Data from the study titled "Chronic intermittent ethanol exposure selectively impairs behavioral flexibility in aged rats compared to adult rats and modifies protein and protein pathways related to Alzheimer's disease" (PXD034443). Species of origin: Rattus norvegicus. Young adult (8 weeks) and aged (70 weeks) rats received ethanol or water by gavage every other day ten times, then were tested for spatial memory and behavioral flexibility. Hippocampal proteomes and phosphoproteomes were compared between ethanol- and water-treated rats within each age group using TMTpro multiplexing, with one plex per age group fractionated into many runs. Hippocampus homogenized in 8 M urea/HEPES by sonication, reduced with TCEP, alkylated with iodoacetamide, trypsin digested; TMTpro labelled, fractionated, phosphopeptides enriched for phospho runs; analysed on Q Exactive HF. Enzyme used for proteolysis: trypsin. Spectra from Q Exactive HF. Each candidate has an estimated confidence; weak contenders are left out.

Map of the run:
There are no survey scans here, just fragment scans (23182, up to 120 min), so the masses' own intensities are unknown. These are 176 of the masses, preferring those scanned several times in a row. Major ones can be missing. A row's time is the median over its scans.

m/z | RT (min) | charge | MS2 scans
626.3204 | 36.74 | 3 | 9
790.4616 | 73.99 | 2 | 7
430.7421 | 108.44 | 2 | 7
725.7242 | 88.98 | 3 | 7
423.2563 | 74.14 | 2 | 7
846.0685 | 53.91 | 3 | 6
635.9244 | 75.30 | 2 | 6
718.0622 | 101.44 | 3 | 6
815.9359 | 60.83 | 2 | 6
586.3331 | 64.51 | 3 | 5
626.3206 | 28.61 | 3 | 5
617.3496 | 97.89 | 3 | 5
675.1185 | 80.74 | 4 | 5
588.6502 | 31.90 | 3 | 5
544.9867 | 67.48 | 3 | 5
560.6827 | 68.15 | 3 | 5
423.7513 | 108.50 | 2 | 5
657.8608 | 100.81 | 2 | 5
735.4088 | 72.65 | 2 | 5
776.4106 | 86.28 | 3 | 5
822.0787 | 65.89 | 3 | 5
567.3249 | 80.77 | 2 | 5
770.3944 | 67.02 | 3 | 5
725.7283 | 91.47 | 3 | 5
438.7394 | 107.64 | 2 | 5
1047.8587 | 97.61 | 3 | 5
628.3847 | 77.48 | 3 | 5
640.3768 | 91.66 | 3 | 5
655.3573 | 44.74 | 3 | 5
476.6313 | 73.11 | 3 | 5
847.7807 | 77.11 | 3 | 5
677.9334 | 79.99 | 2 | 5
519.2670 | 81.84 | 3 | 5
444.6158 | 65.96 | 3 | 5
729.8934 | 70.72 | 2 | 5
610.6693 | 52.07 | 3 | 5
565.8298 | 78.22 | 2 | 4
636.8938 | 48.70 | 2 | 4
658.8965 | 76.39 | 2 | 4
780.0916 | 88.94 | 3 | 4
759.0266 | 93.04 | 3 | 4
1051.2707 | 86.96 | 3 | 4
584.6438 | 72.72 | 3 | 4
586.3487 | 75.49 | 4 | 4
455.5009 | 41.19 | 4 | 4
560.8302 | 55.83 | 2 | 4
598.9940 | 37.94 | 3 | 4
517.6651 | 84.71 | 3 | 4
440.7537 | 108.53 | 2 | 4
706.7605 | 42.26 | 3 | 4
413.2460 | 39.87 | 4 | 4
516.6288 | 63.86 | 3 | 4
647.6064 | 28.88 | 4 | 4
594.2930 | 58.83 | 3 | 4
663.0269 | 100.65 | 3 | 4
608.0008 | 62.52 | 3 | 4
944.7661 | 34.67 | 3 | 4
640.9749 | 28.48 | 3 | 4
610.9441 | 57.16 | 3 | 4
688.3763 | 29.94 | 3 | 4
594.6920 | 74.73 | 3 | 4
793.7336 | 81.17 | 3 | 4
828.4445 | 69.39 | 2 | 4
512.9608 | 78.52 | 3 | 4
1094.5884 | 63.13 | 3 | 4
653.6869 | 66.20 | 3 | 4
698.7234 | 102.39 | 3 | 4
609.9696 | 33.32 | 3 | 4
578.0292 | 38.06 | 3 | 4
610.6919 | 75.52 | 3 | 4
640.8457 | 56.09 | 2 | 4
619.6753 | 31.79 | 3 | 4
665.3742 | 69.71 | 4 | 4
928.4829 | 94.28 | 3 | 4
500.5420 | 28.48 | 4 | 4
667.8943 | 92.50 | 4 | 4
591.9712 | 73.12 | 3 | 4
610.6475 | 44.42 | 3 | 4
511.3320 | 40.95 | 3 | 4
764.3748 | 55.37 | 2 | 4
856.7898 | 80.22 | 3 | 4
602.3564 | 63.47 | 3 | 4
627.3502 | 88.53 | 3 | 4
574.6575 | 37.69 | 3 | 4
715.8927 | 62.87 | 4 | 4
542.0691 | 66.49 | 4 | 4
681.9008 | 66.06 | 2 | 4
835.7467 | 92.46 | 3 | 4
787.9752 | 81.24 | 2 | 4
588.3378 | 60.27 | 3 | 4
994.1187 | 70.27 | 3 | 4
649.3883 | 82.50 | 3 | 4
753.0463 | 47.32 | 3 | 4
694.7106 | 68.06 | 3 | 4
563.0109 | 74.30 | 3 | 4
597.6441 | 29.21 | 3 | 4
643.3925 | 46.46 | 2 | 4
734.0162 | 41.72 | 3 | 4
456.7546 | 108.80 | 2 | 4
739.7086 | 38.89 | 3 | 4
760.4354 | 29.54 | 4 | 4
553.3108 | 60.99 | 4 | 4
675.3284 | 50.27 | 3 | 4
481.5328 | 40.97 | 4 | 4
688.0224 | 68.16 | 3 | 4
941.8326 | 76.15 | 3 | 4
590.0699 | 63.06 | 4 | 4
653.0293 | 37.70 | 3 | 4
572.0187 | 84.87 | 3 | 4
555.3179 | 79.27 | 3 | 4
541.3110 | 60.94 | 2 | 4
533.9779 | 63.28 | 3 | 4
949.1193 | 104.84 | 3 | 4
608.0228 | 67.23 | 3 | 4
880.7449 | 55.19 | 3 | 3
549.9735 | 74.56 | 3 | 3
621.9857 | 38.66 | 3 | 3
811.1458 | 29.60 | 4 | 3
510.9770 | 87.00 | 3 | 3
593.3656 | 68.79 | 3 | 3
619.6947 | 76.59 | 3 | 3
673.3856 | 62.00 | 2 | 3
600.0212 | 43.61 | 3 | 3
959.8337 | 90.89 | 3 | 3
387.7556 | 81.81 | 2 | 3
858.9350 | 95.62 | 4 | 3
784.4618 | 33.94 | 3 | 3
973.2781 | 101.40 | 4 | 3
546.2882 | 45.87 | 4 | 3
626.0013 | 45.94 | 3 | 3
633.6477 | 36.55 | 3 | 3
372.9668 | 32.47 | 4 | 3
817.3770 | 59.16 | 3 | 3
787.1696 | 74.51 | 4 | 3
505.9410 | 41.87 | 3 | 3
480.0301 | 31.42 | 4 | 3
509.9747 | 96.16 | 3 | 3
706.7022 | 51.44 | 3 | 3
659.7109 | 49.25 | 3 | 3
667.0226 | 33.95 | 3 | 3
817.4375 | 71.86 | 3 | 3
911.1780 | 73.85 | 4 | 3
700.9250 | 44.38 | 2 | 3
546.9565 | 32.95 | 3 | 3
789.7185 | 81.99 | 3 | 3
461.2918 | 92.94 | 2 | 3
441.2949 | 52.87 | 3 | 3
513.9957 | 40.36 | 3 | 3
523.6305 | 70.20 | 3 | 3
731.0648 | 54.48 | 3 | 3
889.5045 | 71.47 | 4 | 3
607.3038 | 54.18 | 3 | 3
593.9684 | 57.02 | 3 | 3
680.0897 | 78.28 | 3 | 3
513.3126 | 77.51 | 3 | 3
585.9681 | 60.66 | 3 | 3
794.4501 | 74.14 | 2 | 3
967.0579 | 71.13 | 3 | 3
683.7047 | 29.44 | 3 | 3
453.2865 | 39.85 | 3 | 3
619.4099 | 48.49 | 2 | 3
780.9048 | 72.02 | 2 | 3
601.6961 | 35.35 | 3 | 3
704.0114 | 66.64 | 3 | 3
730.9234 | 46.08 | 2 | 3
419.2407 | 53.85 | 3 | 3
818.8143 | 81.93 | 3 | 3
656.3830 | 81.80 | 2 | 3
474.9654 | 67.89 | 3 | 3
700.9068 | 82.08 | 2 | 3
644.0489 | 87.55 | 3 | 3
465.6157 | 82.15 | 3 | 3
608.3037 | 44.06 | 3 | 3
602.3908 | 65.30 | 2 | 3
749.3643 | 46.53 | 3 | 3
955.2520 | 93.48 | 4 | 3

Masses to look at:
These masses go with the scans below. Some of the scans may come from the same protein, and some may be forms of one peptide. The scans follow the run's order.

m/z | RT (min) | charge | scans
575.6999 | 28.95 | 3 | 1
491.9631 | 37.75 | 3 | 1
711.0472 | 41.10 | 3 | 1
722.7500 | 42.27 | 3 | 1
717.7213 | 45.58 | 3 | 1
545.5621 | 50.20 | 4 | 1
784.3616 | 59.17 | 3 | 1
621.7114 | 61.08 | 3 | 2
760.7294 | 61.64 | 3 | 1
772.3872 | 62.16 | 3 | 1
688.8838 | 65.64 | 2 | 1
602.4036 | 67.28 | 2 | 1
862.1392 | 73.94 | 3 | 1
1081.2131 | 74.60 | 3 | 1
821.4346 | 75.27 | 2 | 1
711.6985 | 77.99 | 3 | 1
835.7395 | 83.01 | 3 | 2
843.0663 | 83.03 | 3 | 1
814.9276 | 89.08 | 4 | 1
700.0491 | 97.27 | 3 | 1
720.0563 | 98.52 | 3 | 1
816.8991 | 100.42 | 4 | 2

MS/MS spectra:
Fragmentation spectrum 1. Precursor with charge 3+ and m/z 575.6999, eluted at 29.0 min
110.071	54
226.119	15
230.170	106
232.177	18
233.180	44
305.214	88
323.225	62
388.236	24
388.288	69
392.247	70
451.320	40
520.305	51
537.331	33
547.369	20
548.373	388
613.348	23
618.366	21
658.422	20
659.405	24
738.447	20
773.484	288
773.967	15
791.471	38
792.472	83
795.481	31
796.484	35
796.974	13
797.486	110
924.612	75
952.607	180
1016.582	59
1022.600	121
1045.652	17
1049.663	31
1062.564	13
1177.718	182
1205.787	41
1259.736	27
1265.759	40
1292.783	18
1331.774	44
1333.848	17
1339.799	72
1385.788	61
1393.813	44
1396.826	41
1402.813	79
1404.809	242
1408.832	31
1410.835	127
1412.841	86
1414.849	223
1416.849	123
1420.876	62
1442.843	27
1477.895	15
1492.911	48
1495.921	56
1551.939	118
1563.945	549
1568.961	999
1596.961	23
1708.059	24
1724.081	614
Rank 1: [TMTpro]-SQK[TMTpro]PQPK[TMTpro], 0.99
Source protein: Metabotropic glycine receptor (Gpr158, D4A6L0)
Labelled peaks: 451.320 y1, 548.373 y2, 773.484 y4, 1205.787 y5, 1333.848 y6, 392.247 b1, 520.305 b2, 952.607 b3, 1049.663 b4, 1177.718 b5, 658.422 y3-H2O, 659.405 y3-NH3, 924.612 a3, 305.214 tag ion

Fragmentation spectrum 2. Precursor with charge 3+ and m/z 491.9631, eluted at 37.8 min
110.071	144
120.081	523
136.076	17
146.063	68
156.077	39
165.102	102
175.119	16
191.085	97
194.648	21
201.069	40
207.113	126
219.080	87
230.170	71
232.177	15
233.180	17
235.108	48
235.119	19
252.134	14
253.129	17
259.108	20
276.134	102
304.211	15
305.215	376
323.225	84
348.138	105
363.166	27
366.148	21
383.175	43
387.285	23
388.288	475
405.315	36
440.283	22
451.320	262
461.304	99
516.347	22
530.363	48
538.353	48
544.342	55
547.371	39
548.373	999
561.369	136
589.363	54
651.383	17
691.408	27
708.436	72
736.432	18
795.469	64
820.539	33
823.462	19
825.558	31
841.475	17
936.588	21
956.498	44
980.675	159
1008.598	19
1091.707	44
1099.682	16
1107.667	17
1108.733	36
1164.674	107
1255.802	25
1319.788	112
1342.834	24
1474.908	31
Rank 1: MSFQK[TMTpro]PK[TMTpro], 0.99
Source protein: Oxidation resistance protein 1 (Oxr1, Q4V8B0)
Labelled peaks: 451.320 y1, 548.373 y2, 980.675 y3, 1108.733 y4, 1255.802 y5, 1342.834 y6, 219.080 b2, 366.148 b3, 530.363 y2-H2O, 1091.707 y4-NH3, 201.069 b2-H2O, 348.138 b3-H2O, 191.085 a2, 207.113 SF-CO internal, 235.108 SF internal, 276.134 FQ internal, 363.166 SFQ internal, 561.369 QK[TMTpro] internal, 708.436 FQK[TMTpro] internal, 795.469 SFQK[TMTpro] internal, 120.081 immonium F, 305.215 tag ion

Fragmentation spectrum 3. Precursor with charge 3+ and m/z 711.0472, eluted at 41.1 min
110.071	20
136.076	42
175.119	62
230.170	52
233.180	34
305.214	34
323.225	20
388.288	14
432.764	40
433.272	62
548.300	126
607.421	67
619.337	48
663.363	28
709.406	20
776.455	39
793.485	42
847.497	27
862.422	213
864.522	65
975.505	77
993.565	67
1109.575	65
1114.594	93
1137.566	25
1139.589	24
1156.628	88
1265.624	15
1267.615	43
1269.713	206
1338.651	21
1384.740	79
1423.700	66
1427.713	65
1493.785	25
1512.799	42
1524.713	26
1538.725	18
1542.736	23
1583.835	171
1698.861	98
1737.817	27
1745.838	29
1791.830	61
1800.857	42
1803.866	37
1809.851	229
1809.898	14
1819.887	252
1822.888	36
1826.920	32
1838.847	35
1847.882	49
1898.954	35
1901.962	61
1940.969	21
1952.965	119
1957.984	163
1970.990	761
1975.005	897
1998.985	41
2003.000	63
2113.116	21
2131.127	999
Rank 1: [TMTpro]-QDAQDLYEAGEK[TMTpro]R, 0.99
Source protein: Annexin A4 (Anxa4, P55260)
Labelled peaks: 175.119 y1, 607.421 y2, 793.485 y4, 864.522 y5, 432.764 y5^2+, 993.565 y6, 1156.628 y7, 1269.713 y8, 1384.740 y9, 1512.799 y10, 1583.835 y11, 1698.861 y12, 433.272 b1, 548.300 b2, 619.337 b3, 862.422 b5, 975.505 b6, 1267.615 b8, 1338.651 b9, 1524.713 b11, 776.455 y4-NH3, 847.497 y5-NH3, 2131.127 prec, 136.076 immonium Y, 305.214 tag ion

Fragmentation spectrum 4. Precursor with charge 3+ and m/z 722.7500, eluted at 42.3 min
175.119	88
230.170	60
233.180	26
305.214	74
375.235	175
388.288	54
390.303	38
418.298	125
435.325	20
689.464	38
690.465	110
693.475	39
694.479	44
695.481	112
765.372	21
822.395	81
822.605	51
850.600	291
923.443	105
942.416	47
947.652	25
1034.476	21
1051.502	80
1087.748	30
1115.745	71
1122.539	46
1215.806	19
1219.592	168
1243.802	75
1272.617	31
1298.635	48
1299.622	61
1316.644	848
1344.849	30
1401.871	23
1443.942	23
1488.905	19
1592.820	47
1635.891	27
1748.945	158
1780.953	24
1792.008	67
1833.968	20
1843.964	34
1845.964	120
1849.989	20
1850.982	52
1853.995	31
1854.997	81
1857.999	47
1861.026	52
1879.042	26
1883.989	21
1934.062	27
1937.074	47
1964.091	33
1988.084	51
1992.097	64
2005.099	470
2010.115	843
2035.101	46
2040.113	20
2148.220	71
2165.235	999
Rank 1: [TMTpro]-LK[TMTpro]PPAQTGSTSDSLR, 0.99
Source protein: Ashwin (Q5RJT0)
Labelled peaks: 175.119 y1, 375.235 y3, 765.372 y7, 822.395 y8, 923.443 y9, 1051.502 y10, 1122.539 y11, 1219.592 y12, 1316.644 y13, 1748.945 y14, 418.298 b1, 850.600 b2, 947.652 b3, 1115.745 b5, 1243.802 b6, 1344.849 b7, 1401.871 b8, 1488.905 b9, 1792.008 b12, 1879.042 b13, 1034.476 y10-NH3, 1298.635 y13-H2O, 1299.622 y13-NH3, 1861.026 b13-H2O, 390.303 a1, 822.605 a2, 1087.748 a5, 1215.806 a6, 305.214 tag ion

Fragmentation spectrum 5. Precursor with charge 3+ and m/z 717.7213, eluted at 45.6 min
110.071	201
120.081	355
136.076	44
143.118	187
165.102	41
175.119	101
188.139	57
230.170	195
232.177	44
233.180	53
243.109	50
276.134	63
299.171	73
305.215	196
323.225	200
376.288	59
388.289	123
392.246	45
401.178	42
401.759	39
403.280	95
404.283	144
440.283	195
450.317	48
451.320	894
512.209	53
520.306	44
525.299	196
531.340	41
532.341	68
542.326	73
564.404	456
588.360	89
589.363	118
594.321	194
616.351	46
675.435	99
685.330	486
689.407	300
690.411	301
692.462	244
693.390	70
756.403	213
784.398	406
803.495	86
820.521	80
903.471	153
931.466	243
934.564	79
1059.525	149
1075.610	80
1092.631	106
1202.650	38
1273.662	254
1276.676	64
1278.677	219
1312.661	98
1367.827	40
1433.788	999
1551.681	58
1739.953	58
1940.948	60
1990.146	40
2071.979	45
Rank 1: [TMTpro]-YGC[Carbamidomethyl]VFQGTNQQIK[TMTpro], 0.99
Source protein: TNF receptor-associated factor (Traf3, A0A0G2K7X2)
Labelled peaks: 451.320 y1, 564.404 y2, 692.462 y3, 820.521 y4, 934.564 y5, 1092.631 y7, 525.299 b2, 685.330 b3, 784.398 b4, 931.466 b5, 1059.525 b6, 675.435 y3-NH3, 803.495 y4-NH3, 1075.610 y7-NH3, 440.283 a1, 756.403 a4, 903.471 a5, 243.109 NQ internal, 276.134 FQ internal, 401.178 QGTN internal, 120.081 immonium F, 136.076 immonium Y, 305.215 tag ion

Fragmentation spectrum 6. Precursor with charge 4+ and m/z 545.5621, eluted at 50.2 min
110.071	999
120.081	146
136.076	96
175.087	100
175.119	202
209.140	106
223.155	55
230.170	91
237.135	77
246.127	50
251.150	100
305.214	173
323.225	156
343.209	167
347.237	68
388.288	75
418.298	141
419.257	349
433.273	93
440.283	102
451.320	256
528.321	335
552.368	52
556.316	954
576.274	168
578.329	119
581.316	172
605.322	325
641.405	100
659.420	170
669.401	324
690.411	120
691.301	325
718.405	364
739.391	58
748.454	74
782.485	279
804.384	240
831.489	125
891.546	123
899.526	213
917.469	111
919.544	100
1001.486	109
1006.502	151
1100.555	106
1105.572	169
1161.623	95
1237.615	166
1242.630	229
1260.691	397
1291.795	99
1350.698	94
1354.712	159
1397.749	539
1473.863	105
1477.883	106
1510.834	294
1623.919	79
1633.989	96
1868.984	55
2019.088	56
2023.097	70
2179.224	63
Rank 1: [TMTpro]-NHLLHVFDEYK[TMTpro]R, 0.99
Source protein: Annexin A4 (Anxa4, P55260)
Labelled peaks: 175.119 y1, 899.526 y4, 1161.623 y6, 581.316 y6^2+, 1260.691 y7, 1397.749 y8, 1510.834 y9, 1623.919 y10, 419.257 b1, 556.316 b2, 669.401 b3, 782.485 b4, 919.544 b5, 528.321 a2, 641.405 a3, 891.546 a5, 2179.224 prec, 209.140 HV-CO internal, 223.155 HL-CO internal, 237.135 HV internal, 251.150 HL internal, 110.071 immonium H, 120.081 immonium F, 136.076 immonium Y, 305.214 tag ion

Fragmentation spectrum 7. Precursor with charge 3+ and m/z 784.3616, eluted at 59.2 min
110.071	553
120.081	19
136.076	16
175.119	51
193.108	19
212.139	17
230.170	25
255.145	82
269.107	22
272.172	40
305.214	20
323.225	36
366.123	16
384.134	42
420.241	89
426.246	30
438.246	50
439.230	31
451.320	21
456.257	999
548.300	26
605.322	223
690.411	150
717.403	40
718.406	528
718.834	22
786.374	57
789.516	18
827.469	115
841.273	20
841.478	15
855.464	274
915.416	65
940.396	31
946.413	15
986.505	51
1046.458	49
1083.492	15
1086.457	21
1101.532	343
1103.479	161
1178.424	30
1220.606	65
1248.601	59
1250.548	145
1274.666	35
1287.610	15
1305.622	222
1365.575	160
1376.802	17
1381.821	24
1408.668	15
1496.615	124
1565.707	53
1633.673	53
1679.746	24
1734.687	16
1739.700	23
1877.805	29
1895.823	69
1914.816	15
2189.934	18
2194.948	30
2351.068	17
Rank 1: [TMTpro]-DQGLHMDFGMENTDPSPR, 0.99
Source protein: SMCR8-C9orf72 complex subunit (Smcr8, D3ZJR6)
Labelled peaks: 175.119 y1, 272.172 y2, 456.257 y4, 786.374 y7, 915.416 y8, 1046.458 y9, 1103.479 y10, 1250.548 y11, 1365.575 y12, 1496.615 y13, 1633.673 y14, 420.241 b1, 548.300 b2, 605.322 b3, 718.406 b4, 855.464 b5, 986.505 b6, 1101.532 b7, 1248.601 b8, 1305.622 b9, 718.834 b10^2+, 1565.707 b11, 1679.746 b12, 1895.823 b14, 255.145 y2-NH3, 438.246 y4-H2O, 439.230 y4-NH3, 1086.457 y10-NH3, 1914.816 y17-NH3, 1287.610 b9-H2O, 1877.805 b14-H2O, 690.411 a4, 827.469 a5, 1220.606 a8, 2351.068 prec, 269.107 HM internal, 384.134 HMD internal, 110.071 immonium H, 120.081 immonium F, 305.214 tag ion

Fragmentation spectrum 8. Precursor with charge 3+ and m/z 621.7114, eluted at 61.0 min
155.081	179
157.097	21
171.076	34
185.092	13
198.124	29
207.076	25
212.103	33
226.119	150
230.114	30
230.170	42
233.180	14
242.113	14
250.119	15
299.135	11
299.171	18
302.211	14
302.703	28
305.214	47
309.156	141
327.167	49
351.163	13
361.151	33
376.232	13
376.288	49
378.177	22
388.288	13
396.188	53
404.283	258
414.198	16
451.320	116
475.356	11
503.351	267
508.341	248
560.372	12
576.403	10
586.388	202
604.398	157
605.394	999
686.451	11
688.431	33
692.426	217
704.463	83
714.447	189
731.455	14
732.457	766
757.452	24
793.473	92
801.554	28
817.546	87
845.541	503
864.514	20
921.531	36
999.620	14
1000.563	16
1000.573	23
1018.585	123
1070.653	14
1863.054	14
Rank 1: [TMTpro]-VVTQLPGATSPGK[TMTpro], 0.99
Source protein: G protein-regulated inducer of neurite outgrowth 1 (Gprin1, A0A8I6AJM0)
Labelled peaks: 451.320 y1, 508.341 y2, 605.394 y3, 692.426 y4, 793.473 y5, 864.514 y6, 921.531 y7, 1018.585 y8, 404.283 b1, 503.351 b2, 604.398 b3, 732.457 b4, 845.541 b5, 999.620 b7, 1070.653 b8, 1000.573 y8-H2O, 586.388 b3-H2O, 714.447 b4-H2O, 376.288 a1, 475.356 a2, 576.403 a3, 704.463 a4, 817.546 a5, 155.081 PG internal, 157.097 SP-CO internal, 185.092 SP internal, 212.103 TQ-H2O internal, 226.119 PGA internal, 230.114 TQ internal, 242.113 SPG internal, 327.167 PGAT internal, 414.198 PGATS internal, 305.214 tag ion

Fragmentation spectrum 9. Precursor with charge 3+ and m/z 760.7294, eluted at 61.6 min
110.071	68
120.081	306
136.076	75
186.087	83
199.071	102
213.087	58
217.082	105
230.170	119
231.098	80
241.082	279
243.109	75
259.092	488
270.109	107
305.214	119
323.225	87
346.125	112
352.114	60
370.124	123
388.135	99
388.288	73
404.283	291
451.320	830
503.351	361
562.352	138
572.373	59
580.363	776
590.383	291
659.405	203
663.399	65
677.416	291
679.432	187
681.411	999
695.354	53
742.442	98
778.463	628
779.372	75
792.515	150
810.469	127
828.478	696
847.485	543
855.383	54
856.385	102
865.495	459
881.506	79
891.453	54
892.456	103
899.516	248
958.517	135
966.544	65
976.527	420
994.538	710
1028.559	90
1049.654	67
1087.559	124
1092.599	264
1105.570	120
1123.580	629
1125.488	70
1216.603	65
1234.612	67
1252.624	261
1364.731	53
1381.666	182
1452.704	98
Rank 1: [TMTpro]-VVSSTSEEEEAFTEK[TMTpro], 0.99
Source protein: Oxidation resistance protein 1 (Oxr1, Q4V8B0)
Labelled peaks: 451.320 y1, 580.363 y2, 681.411 y3, 828.478 y4, 899.516 y5, 1028.559 y6, 404.283 b1, 503.351 b2, 590.383 b3, 677.416 b4, 778.463 b5, 865.495 b6, 994.538 b7, 1123.580 b8, 1252.624 b9, 1381.666 b10, 1452.704 b11, 562.352 y2-H2O, 663.399 y3-H2O, 810.469 y4-H2O, 881.506 y5-H2O, 572.373 b3-H2O, 659.405 b4-H2O, 847.485 b6-H2O, 976.527 b7-H2O, 1105.570 b8-H2O, 1234.612 b9-H2O, 966.544 a7, 199.071 SE-H2O internal, 213.087 TE-H2O internal, 217.082 SE internal, 231.098 TE internal, 241.082 EE-H2O internal, 259.092 EE internal, 346.125 SEE internal, 370.124 EEE-H2O internal, 388.135 EEE internal, 120.081 immonium F, 305.214 tag ion

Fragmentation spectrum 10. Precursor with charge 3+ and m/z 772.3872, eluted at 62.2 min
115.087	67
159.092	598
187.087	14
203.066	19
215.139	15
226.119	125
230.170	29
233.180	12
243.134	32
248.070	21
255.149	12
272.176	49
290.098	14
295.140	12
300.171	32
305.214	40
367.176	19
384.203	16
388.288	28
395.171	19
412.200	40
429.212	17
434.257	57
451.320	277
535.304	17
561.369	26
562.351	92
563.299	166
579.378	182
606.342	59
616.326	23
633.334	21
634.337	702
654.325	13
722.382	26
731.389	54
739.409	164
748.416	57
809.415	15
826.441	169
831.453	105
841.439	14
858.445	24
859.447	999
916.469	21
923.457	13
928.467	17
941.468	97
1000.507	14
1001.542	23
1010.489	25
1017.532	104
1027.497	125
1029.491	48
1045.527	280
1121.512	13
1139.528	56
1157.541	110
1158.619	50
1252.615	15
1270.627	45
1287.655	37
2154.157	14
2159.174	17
Rank 1: [TMTpro]-EEAPQWLESDSC[Carbamidomethyl]QK[TMTpro], 0.99
Source protein: WD repeat and FYVE domain-containing protein 1 (Wdfy1, A0A0G2K3L8)
Labelled peaks: 451.320 y1, 579.378 y2, 739.409 y3, 826.441 y4, 941.468 y5, 1157.541 y7, 1270.627 y8, 434.257 b1, 563.299 b2, 634.337 b3, 731.389 b4, 859.447 b5, 1045.527 b6, 1158.619 b7, 1287.655 b8, 561.369 y2-H2O, 562.351 y2-NH3, 722.382 y3-NH3, 809.415 y4-NH3, 923.457 y5-H2O, 1010.489 y6-H2O, 1139.528 y7-H2O, 1252.615 y8-H2O, 616.326 b3-H2O, 841.439 b5-H2O, 535.304 a2, 606.342 a3, 831.453 a5, 1017.532 a6, 203.066 SD internal, 215.139 LE-CO internal, 226.119 PQ internal, 243.134 LE internal, 248.070 SC[Carbamidomethyl] internal, 272.176 WL-CO internal, 290.098 SDS internal, 300.171 WL internal, 412.200 PQW internal, 429.212 WLE internal, 654.325 PQWLE internal, 159.092 immonium W, 305.214 tag ion

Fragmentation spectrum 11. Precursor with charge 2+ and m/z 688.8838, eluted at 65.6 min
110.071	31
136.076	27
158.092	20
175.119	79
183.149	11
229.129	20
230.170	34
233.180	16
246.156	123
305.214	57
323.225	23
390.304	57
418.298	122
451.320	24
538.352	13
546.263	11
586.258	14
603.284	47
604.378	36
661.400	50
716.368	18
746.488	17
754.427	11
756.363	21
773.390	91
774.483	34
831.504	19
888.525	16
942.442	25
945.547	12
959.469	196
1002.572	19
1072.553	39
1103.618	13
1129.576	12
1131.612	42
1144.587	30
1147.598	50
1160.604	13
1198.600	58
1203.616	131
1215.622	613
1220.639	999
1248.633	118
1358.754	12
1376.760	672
Rank 1: [TMTpro]-LWGLGGGGEAR, 0.99
Source protein: Oxidation resistance protein 1 (Oxr1, Q4V8B0)
Labelled peaks: 175.119 y1, 246.156 y2, 546.263 y6, 603.284 y7, 716.368 y8, 773.390 y9, 959.469 y10, 418.298 b1, 604.378 b2, 661.400 b3, 774.483 b4, 831.504 b5, 888.525 b6, 945.547 b7, 1002.572 b8, 1131.612 b9, 158.092 y1-NH3, 229.129 y2-NH3, 586.258 y7-NH3, 756.363 y9-NH3, 942.442 y10-NH3, 390.304 a1, 746.488 a4, 1103.618 a9, 1376.760 prec, 305.214 tag ion

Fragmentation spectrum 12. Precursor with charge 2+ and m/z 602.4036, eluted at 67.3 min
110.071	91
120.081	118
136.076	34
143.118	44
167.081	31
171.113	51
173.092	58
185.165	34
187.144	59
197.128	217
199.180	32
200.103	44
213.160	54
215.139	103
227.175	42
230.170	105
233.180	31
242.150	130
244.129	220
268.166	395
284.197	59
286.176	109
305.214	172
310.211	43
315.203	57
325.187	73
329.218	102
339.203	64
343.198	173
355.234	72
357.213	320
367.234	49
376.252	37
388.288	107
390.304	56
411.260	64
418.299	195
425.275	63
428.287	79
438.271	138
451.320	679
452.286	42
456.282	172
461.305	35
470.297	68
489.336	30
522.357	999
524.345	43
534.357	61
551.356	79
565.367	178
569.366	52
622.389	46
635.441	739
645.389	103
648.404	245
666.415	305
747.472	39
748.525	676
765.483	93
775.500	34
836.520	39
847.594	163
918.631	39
Rank 1: LTAAVLLAK[TMTpro], 0.99
Source protein: RCG40012, isoform CRA_a (Pgm2l1, A6I6M0)
Labelled peaks: 451.320 y1, 522.357 y2, 635.441 y3, 748.525 y4, 847.594 y5, 918.631 y6, 215.139 b2, 286.176 b3, 357.213 b4, 456.282 b5, 569.366 b6, 197.128 b2-H2O, 268.166 b3-H2O, 339.203 b4-H2O, 438.271 b5-H2O, 551.356 b6-H2O, 187.144 a2, 329.218 a4, 428.287 a5, 143.118 AV-CO internal, 171.113 AV internal, 173.092 TA internal, 185.165 VL-CO internal, 199.180 LL-CO internal, 213.160 VL internal, 227.175 LL internal, 242.150 AAV internal, 244.129 TAA internal, 284.197 AVL internal, 343.198 TAAV internal, 355.234 AAVL internal, 305.214 tag ion

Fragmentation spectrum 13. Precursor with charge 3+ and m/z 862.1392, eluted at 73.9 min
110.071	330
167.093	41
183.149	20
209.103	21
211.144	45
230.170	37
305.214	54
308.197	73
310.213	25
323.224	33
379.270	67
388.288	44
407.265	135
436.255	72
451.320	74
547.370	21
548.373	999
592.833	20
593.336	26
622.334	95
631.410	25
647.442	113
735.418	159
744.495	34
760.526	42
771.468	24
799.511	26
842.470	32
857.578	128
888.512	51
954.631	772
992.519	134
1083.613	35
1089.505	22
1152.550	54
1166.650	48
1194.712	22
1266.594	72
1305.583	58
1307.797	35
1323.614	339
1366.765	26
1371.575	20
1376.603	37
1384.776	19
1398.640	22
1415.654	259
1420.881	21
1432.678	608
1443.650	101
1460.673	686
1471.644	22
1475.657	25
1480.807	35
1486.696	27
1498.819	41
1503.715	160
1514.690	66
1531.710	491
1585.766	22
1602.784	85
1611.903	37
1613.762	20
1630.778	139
Rank 1: [TMTpro]-MWIQEC[Carbamidomethyl]NGHAVPPLVPK[TMTpro], 0.99
Source protein: small monomeric GTPase (Rab33a, D3ZCU8)
Labelled peaks: 451.320 y1, 548.373 y2, 647.442 y3, 760.526 y4, 857.578 y5, 954.631 y6, 436.255 b1, 622.334 b2, 735.418 b3, 992.519 b5, 1152.550 b6, 1266.594 b7, 1323.614 b8, 1460.673 b9, 1531.710 b10, 1630.778 b11, 1443.650 b9-NH3, 1514.690 b10-NH3, 1613.762 b11-NH3, 1432.678 a9, 1503.715 a10, 1602.784 a11, 183.149 PL-CO internal, 209.103 HA internal, 211.144 PL internal, 308.197 PPL internal, 310.213 PLV internal, 407.265 VPPL internal, 110.071 immonium H, 305.214 tag ion
Probably co-isolated: [TMTpro]-IAESHLQTISNLSENQASEEEDELGELR (4+, m/z 862.18): 842.470 b5, 1083.613 b7, 1089.505 y9, 1305.583 y11, 1384.776 b10, 1498.819 b11, 1611.903 b12

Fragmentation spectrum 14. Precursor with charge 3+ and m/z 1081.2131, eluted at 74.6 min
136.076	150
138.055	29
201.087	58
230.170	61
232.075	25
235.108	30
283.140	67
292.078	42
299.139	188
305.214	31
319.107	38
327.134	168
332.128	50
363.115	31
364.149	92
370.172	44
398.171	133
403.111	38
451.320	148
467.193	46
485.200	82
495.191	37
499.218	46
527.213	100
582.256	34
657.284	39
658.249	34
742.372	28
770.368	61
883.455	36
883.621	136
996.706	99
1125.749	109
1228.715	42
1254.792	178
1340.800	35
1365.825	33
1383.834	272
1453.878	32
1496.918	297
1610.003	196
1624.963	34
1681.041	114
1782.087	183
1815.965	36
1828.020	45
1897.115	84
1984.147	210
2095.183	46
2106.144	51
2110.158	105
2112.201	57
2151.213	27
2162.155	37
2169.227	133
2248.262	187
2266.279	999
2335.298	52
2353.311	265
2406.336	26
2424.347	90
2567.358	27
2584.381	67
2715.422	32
Rank 1: YYAEMC[Carbamidomethyl]ASPGQSDTALLEEELK[TMTpro]K[TMTpro], 0.99
Source protein: RCG40012, isoform CRA_a (Pgm2l1, A6I6M0)
Labelled peaks: 451.320 y1, 883.621 y2, 996.706 y3, 1125.749 y4, 1254.792 y5, 1383.834 y6, 1496.918 y7, 1610.003 y8, 1681.041 y9, 1782.087 y10, 1897.115 y11, 1984.147 y12, 2112.201 y13, 2169.227 y14, 2266.279 y15, 2353.311 y16, 2424.347 y17, 2584.381 y18, 2715.422 y19, 327.134 b2, 398.171 b3, 527.213 b4, 658.249 b5, 1365.825 y6-H2O, 2095.183 y13-NH3, 2151.213 y14-H2O, 2248.262 y15-H2O, 2335.298 y16-H2O, 2406.336 y17-H2O, 2567.358 y18-NH3, 299.139 a2, 370.172 a3, 499.218 a4, 201.087 AE internal, 232.075 C[Carbamidomethyl]A internal, 235.108 YA internal, 283.140 PGQ internal, 292.078 MC[Carbamidomethyl] internal, 319.107 C[Carbamidomethyl]AS internal, 332.128 AEM internal, 363.115 MC[Carbamidomethyl]A internal, 364.149 YAE internal, 485.200 PGQSD internal, 495.191 YAEM internal, 136.076 immonium Y, 305.214 tag ion

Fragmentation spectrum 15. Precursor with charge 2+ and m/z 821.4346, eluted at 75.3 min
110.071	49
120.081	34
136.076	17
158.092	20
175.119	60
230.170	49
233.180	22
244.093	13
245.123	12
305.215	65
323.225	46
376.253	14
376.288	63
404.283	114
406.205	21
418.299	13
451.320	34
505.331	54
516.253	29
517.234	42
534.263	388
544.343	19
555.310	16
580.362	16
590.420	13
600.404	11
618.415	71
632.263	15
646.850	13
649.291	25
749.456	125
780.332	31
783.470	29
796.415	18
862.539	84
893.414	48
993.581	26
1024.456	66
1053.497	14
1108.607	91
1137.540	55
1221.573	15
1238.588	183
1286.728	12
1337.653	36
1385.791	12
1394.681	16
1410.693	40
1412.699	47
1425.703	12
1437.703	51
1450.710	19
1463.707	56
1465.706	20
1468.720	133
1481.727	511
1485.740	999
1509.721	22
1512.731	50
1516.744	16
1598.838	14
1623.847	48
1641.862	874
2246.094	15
Rank 1: [TMTpro]-VTLMLMDQGSSR, 0.99
Source protein: TNF receptor-associated factor (Traf3, A0A0G2K7X2)
Labelled peaks: 175.119 y1, 406.205 y4, 534.263 y5, 649.291 y6, 780.332 y7, 893.414 y8, 1024.456 y9, 1137.540 y10, 1238.588 y11, 404.283 b1, 505.331 b2, 618.415 b3, 749.456 b4, 862.539 b5, 993.581 b6, 1108.607 b7, 158.092 y1-NH3, 245.123 y2-NH3, 516.253 y5-H2O, 517.234 y5-NH3, 632.263 y6-NH3, 600.404 b3-H2O, 376.288 a1, 590.420 a3, 1641.862 prec, 305.215 tag ion

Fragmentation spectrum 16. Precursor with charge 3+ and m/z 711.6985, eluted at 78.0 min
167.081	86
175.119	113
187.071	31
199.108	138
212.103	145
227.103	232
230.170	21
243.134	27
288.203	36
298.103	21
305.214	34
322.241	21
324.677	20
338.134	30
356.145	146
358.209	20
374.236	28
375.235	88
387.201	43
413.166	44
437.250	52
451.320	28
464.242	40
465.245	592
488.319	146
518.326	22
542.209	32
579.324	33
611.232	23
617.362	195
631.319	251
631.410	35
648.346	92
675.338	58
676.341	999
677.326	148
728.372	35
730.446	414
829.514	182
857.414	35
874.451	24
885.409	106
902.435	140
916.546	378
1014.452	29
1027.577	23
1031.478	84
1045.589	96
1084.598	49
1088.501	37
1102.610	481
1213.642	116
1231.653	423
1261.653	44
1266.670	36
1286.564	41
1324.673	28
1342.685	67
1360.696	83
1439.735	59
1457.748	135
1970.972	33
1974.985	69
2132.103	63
Rank 1: [TMTpro]-C[Carbamidomethyl]PNPEEGESVLELSLR, 0.99
Source protein: RCG40012, isoform CRA_a (Pgm2l1, A6I6M0)
Labelled peaks: 175.119 y1, 288.203 y2, 375.235 y3, 488.319 y4, 617.362 y5, 730.446 y6, 829.514 y7, 916.546 y8, 1045.589 y9, 1102.610 y10, 1231.653 y11, 1360.696 y12, 1457.748 y13, 465.245 b1, 676.341 b3, 902.435 b5, 1031.478 b6, 1088.501 b7, 358.209 y3-NH3, 1027.577 y9-H2O, 1084.598 y10-H2O, 1213.642 y11-H2O, 1342.685 y12-H2O, 1439.735 y13-H2O, 885.409 b5-NH3, 1014.452 b6-NH3, 1286.564 b9-H2O, 437.250 a1, 648.346 a3, 187.071 EG internal, 199.108 PE-CO internal, 212.103 PN internal, 227.103 PE internal, 243.134 LE internal, 338.134 PEE-H2O internal, 356.145 PEE internal, 413.166 PEEG internal, 542.209 PEEGE internal, 305.214 tag ion

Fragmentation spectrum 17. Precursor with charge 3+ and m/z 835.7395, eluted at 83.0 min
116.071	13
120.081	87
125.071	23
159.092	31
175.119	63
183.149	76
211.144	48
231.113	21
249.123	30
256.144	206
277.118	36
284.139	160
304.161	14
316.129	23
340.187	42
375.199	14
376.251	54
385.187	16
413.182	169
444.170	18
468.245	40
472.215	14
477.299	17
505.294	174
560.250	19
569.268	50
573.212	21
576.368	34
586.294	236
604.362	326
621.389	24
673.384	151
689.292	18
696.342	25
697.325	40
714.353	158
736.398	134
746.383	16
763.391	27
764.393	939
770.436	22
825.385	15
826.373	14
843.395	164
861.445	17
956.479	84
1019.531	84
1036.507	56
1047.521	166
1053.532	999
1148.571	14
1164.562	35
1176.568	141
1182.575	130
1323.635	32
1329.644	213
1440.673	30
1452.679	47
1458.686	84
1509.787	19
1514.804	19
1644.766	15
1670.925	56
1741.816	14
Rank 1: [TMTpro]-AEVC[Carbamidomethyl]PWEFEPLEQPNAER, 0.99
Source protein: Metabotropic glycine receptor (Gpr158, D4A6L0)
Labelled peaks: 175.119 y1, 304.161 y2, 375.199 y3, 586.294 y5, 714.353 y6, 843.395 y7, 956.479 y8, 1053.532 y9, 1182.575 y10, 1329.644 y11, 1458.686 y12, 1644.766 y13, 1741.816 y14, 376.251 b1, 505.294 b2, 604.362 b3, 764.393 b4, 861.445 b5, 1047.521 b6, 1176.568 b7, 1323.635 b8, 1452.679 b9, 472.215 y4-NH3, 569.268 y5-NH3, 696.342 y6-H2O, 697.325 y6-NH3, 825.385 y7-H2O, 826.373 y7-NH3, 1036.507 y9-NH3, 1164.562 y10-H2O, 1440.673 y12-H2O, 746.383 b4-H2O, 477.299 a2, 576.368 a3, 736.398 a4, 1019.531 a6, 1148.571 a7, 183.149 PL-CO internal, 211.144 PL internal, 249.123 EF-CO internal, 256.144 PW-CO internal, 277.118 EF internal, 284.139 PW internal, 316.129 WE internal, 340.187 EPL internal, 413.182 PWE internal, 444.170 C[Carbamidomethyl]PW internal, 468.245 PLEQ internal, 560.250 PWEF internal, 573.212 C[Carbamidomethyl]PWE internal, 689.292 PWEFE internal, 120.081 immonium F, 159.092 immonium W

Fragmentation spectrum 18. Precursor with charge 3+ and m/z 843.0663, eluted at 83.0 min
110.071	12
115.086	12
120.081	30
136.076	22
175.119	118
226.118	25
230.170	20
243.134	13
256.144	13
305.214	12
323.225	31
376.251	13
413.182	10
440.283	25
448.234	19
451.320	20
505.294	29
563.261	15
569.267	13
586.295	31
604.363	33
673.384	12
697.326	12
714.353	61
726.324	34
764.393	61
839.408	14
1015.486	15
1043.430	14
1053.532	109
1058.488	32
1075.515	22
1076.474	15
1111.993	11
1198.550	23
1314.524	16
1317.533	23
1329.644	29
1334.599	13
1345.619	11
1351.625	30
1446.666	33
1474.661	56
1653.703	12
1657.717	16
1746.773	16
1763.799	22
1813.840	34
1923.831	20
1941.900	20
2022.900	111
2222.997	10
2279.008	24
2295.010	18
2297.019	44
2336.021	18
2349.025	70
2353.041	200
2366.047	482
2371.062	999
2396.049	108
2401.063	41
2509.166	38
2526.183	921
Compared with scan 17, this peptide measures about 21.98 Da heavier. Shared peaks include scan 17's b2, b3, b4, y1, y5, y6, y9 and y11. Moved by the same mass: scan 17's b7 to 1198.550, b8 to 1345.619, b9 to 1474.661, y14 to 1763.799.
Rank 1: [TMTpro]-AEVC[Carbamidomethyl]PWEFEPLEQPNAER + a sodium ion in place of a proton (+21.982 Da) (site open), 0.90
Source protein: Metabotropic glycine receptor (Gpr158, D4A6L0)
Labelled peaks: 175.119 y1, 586.295 y5, 714.353 y6, 1053.532 y9, 1329.644 y11, 1763.799 y14, 1923.831 y15, 2022.900 y16, 1076.474 y17^2+, 376.251 b1, 505.294 b2, 604.363 b3, 764.393 b4, 1198.550 b7, 1345.619 b8, 1474.661 b9, 1813.840 b12, 1941.900 b13, 569.267 y5-NH3, 697.326 y6-NH3, 1746.773 y14-NH3, 1446.666 a9, 120.081 immonium F, 305.214 tag ion

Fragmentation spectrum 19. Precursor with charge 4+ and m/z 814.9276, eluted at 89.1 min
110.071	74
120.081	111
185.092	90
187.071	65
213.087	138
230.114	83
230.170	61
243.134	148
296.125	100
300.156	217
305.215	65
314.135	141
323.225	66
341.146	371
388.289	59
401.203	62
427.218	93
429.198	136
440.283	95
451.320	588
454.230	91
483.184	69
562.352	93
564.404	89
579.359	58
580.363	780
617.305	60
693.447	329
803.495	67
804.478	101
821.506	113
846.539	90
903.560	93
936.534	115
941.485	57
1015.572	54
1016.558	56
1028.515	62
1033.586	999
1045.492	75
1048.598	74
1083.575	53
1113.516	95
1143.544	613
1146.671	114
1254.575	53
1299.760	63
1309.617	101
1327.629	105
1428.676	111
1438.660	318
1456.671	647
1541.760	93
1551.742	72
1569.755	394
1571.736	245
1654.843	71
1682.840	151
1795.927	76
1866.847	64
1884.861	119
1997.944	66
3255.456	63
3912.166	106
Rank 1: ADLEPESFRPNLSDPSELLLPDQIEK[TMTpro], 0.99
Source protein: Oxidation resistance protein 1 (Oxr1, Q4V8B0)
Labelled peaks: 451.320 y1, 580.363 y2, 693.447 y3, 821.506 y4, 936.534 y5, 1033.586 y6, 1146.671 y7, 187.071 b2, 300.156 b3, 429.198 b4, 1045.492 b9, 1571.736 b14, 1884.861 b17, 1997.944 b18, 562.352 y2-H2O, 803.495 y4-H2O, 804.478 y4-NH3, 1015.572 y6-H2O, 1016.558 y6-NH3, 1866.847 b17-H2O, 401.203 a4, 185.092 PS internal, 213.087 DP internal, 243.134 LE internal, 296.125 PES-H2O internal, 314.135 PES internal, 341.146 PDQ internal, 427.218 PSEL internal, 454.230 LPDQ internal, 617.305 PESFR internal, 120.081 immonium F, 305.215 tag ion

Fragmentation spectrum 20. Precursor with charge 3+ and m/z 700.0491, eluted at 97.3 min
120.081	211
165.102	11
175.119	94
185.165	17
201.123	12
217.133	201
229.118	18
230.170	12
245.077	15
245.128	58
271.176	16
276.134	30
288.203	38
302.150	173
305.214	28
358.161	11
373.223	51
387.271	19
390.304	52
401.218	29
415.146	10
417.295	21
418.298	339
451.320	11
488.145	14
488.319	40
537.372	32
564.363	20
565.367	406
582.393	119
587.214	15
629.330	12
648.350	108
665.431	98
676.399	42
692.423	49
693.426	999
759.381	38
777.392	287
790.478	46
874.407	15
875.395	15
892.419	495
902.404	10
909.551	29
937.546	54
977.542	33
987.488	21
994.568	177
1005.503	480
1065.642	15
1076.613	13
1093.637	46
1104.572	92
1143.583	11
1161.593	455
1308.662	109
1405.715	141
Rank 1: [TMTpro]-LFQPFGVIDEC[Carbamidomethyl]TVLR, 0.99
Source protein: CUGBP, Elav-like family member 5 (Celf5, D4A8V0)
Labelled peaks: 175.119 y1, 288.203 y2, 387.271 y3, 488.319 y4, 648.350 y5, 777.392 y6, 892.419 y7, 1005.503 y8, 1104.572 y9, 1161.593 y10, 1308.662 y11, 1405.715 y12, 418.298 b1, 565.367 b2, 693.426 b3, 790.478 b4, 937.546 b5, 994.568 b6, 1093.637 b7, 271.176 y2-NH3, 759.381 y6-H2O, 874.407 y7-H2O, 875.395 y7-NH3, 987.488 y8-H2O, 1143.583 y10-H2O, 676.399 b3-NH3, 977.542 b6-NH3, 1076.613 b7-NH3, 390.304 a1, 537.372 a2, 665.431 a3, 909.551 a5, 1065.642 a7, 201.123 TV internal, 217.133 PF-CO internal, 229.118 ID internal, 245.077 DE internal, 245.128 PF internal, 276.134 FQ internal, 302.150 PFG internal, 358.161 IDE internal, 401.218 PFGV internal, 629.330 PFGVID internal, 120.081 immonium F, 305.214 tag ion

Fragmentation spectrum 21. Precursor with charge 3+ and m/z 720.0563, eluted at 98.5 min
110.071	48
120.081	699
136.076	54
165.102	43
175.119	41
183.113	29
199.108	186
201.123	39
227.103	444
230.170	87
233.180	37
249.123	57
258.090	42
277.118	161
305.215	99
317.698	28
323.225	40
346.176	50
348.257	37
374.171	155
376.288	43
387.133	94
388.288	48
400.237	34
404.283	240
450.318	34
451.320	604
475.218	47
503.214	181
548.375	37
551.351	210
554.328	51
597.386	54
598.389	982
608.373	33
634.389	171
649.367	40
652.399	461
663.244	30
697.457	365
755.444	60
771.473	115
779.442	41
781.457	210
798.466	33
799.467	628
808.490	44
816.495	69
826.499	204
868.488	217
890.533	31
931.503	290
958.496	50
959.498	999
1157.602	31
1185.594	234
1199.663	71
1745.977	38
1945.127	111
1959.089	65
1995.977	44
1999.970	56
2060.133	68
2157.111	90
Rank 1: [TMTpro]-VFTFC[Carbamidomethyl]PEFEVFK[TMTpro], 0.99
Source protein: Oxidation resistance protein 1 (Oxr1, Q4V8B0)
Labelled peaks: 451.320 y1, 598.389 y2, 697.457 y3, 826.499 y4, 1199.663 y7, 404.283 b1, 551.351 b2, 652.399 b3, 799.467 b4, 959.498 b5, 1185.594 b7, 808.490 y4-H2O, 634.389 b3-H2O, 781.457 b4-H2O, 376.288 a1, 771.473 a4, 931.503 a5, 1157.602 a7, 199.108 PE-CO internal, 227.103 PE internal, 249.123 FT internal, 258.090 C[Carbamidomethyl]P internal, 277.118 EF internal, 374.171 PEF internal, 387.133 C[Carbamidomethyl]PE internal, 503.214 PEFE internal, 120.081 immonium F, 305.215 tag ion

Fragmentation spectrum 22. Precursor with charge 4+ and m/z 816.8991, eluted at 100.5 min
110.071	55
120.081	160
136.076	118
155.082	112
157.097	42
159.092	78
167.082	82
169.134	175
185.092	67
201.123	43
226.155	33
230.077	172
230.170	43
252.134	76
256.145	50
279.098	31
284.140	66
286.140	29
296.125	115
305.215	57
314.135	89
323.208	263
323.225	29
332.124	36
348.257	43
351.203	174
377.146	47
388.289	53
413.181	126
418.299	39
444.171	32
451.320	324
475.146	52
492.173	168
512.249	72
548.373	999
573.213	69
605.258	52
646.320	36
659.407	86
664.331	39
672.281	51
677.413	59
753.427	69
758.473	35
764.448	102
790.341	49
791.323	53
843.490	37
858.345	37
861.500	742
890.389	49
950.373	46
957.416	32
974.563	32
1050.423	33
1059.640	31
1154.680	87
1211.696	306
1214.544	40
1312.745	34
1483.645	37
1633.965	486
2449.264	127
Rank 1: DNFDIGEVC[Carbamidomethyl]PWEVYDLTPGPVPSEPK[TMTpro], 0.99
Source protein: Metabotropic glycine receptor (Gpr158, D4A6L0)
Labelled peaks: 451.320 y1, 548.373 y2, 677.413 y3, 764.448 y4, 861.500 y5, 1211.696 y9, 1312.745 y10, 230.077 b2, 377.146 b3, 492.173 b4, 605.258 b5, 791.323 b7, 890.389 b8, 1050.423 b9, 659.407 y3-H2O, 843.490 y5-H2O, 475.146 b4-NH3, 155.082 PG internal, 157.097 PS-CO internal, 167.082 PS-H2O internal, 185.092 PS internal, 252.134 PGP internal, 256.145 PW-CO internal, 279.098 YD internal, 284.140 PW internal, 286.140 DIG internal, 296.125 PSE-H2O internal, 314.135 PSE internal, 351.203 PGPV internal, 413.181 PWE internal, 444.171 C[Carbamidomethyl]PW internal, 512.249 PWEV internal, 573.213 C[Carbamidomethyl]PWE internal, 790.341 PWEVYD internal, 120.081 immonium F, 136.076 immonium Y, 159.092 immonium W, 305.215 tag ion

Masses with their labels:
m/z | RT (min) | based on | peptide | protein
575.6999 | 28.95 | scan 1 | [TMTpro]-SQK[TMTpro]PQPK[TMTpro] | Gpr158
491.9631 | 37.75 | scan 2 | MSFQK[TMTpro]PK[TMTpro] | Oxr1
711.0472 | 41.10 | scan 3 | [TMTpro]-QDAQDLYEAGEK[TMTpro]R | Anxa4
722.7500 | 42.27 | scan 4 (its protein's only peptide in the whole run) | [TMTpro]-LK[TMTpro]PPAQTGSTSDSLR | Ashwin (Q5RJT0) (rests on one peptide)
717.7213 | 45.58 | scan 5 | [TMTpro]-YGC[Carbamidomethyl]VFQGTNQQIK[TMTpro] | Traf3
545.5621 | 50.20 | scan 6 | [TMTpro]-NHLLHVFDEYK[TMTpro]R | Anxa4
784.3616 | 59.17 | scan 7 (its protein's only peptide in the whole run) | [TMTpro]-DQGLHMDFGMENTDPSPR | Smcr8 (rests on one peptide)
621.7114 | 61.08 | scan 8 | [TMTpro]-VVTQLPGATSPGK[TMTpro] | Gprin1
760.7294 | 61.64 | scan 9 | [TMTpro]-VVSSTSEEEEAFTEK[TMTpro] | Oxr1
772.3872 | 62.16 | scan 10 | [TMTpro]-EEAPQWLESDSC[Carbamidomethyl]QK[TMTpro] | Wdfy1
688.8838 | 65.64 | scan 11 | [TMTpro]-LWGLGGGGEAR | Oxr1
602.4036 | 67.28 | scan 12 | LTAAVLLAK[TMTpro] | Pgm2l1
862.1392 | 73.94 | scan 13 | [TMTpro]-MWIQEC[Carbamidomethyl]NGHAVPPLVPK[TMTpro] | Rab33a
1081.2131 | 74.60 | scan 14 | YYAEMC[Carbamidomethyl]ASPGQSDTALLEEELK[TMTpro]K[TMTpro] | Pgm2l1
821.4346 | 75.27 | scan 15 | [TMTpro]-VTLMLMDQGSSR | Traf3
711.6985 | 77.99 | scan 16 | [TMTpro]-C[Carbamidomethyl]PNPEEGESVLELSLR | Pgm2l1
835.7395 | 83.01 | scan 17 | [TMTpro]-AEVC[Carbamidomethyl]PWEFEPLEQPNAER | Gpr158
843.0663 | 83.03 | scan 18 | [TMTpro]-AEVC[Carbamidomethyl]PWEFEPLEQPNAER plus a sodium ion in place of a proton (+21.982 Da), site not determined | Gpr158
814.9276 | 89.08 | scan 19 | ADLEPESFRPNLSDPSELLLPDQIEK[TMTpro] | Oxr1
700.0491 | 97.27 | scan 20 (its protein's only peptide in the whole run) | [TMTpro]-LFQPFGVIDEC[Carbamidomethyl]TVLR | Celf5 (rests on one peptide)
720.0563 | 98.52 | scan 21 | [TMTpro]-VFTFC[Carbamidomethyl]PEFEVFK[TMTpro] | Oxr1
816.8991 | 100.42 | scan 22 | DNFDIGEVC[Carbamidomethyl]PWEVYDLTPGPVPSEPK[TMTpro] | Gpr158

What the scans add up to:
- Scans 1, 17, 18 and 22: 3 peptides of Metabotropic glycine receptor (Gpr158, D4A6L0). These scans cover residues 931-937, 995-1020 and 1165-1182 of its 1202 residues.
- Scans 2, 9, 11, 19 and 21: 5 peptides of Oxidation resistance protein 1 (Oxr1, Q4V8B0). These scans cover residues 22-32, 82-88, 192-206, 662-687 and 762-773 of its 839 residues.
- Scans 3 and 6: 2 peptides of Annexin A4 (Anxa4, P55260). These scans cover residues 173-185 and 203-214 of its 319 residues.
- Scans 5 and 15: 2 peptides of TNF receptor-associated factor (Traf3, A0A0G2K7X2). These scans cover residues 279-291 and 536-547 of its 610 residues.
- Scans 12, 14 and 16: 3 peptides of RCG40012, isoform CRA_a (Pgm2l1, A6I6M0). These scans cover residues 133-141, 303-318 and 577-599 of its 621 residues.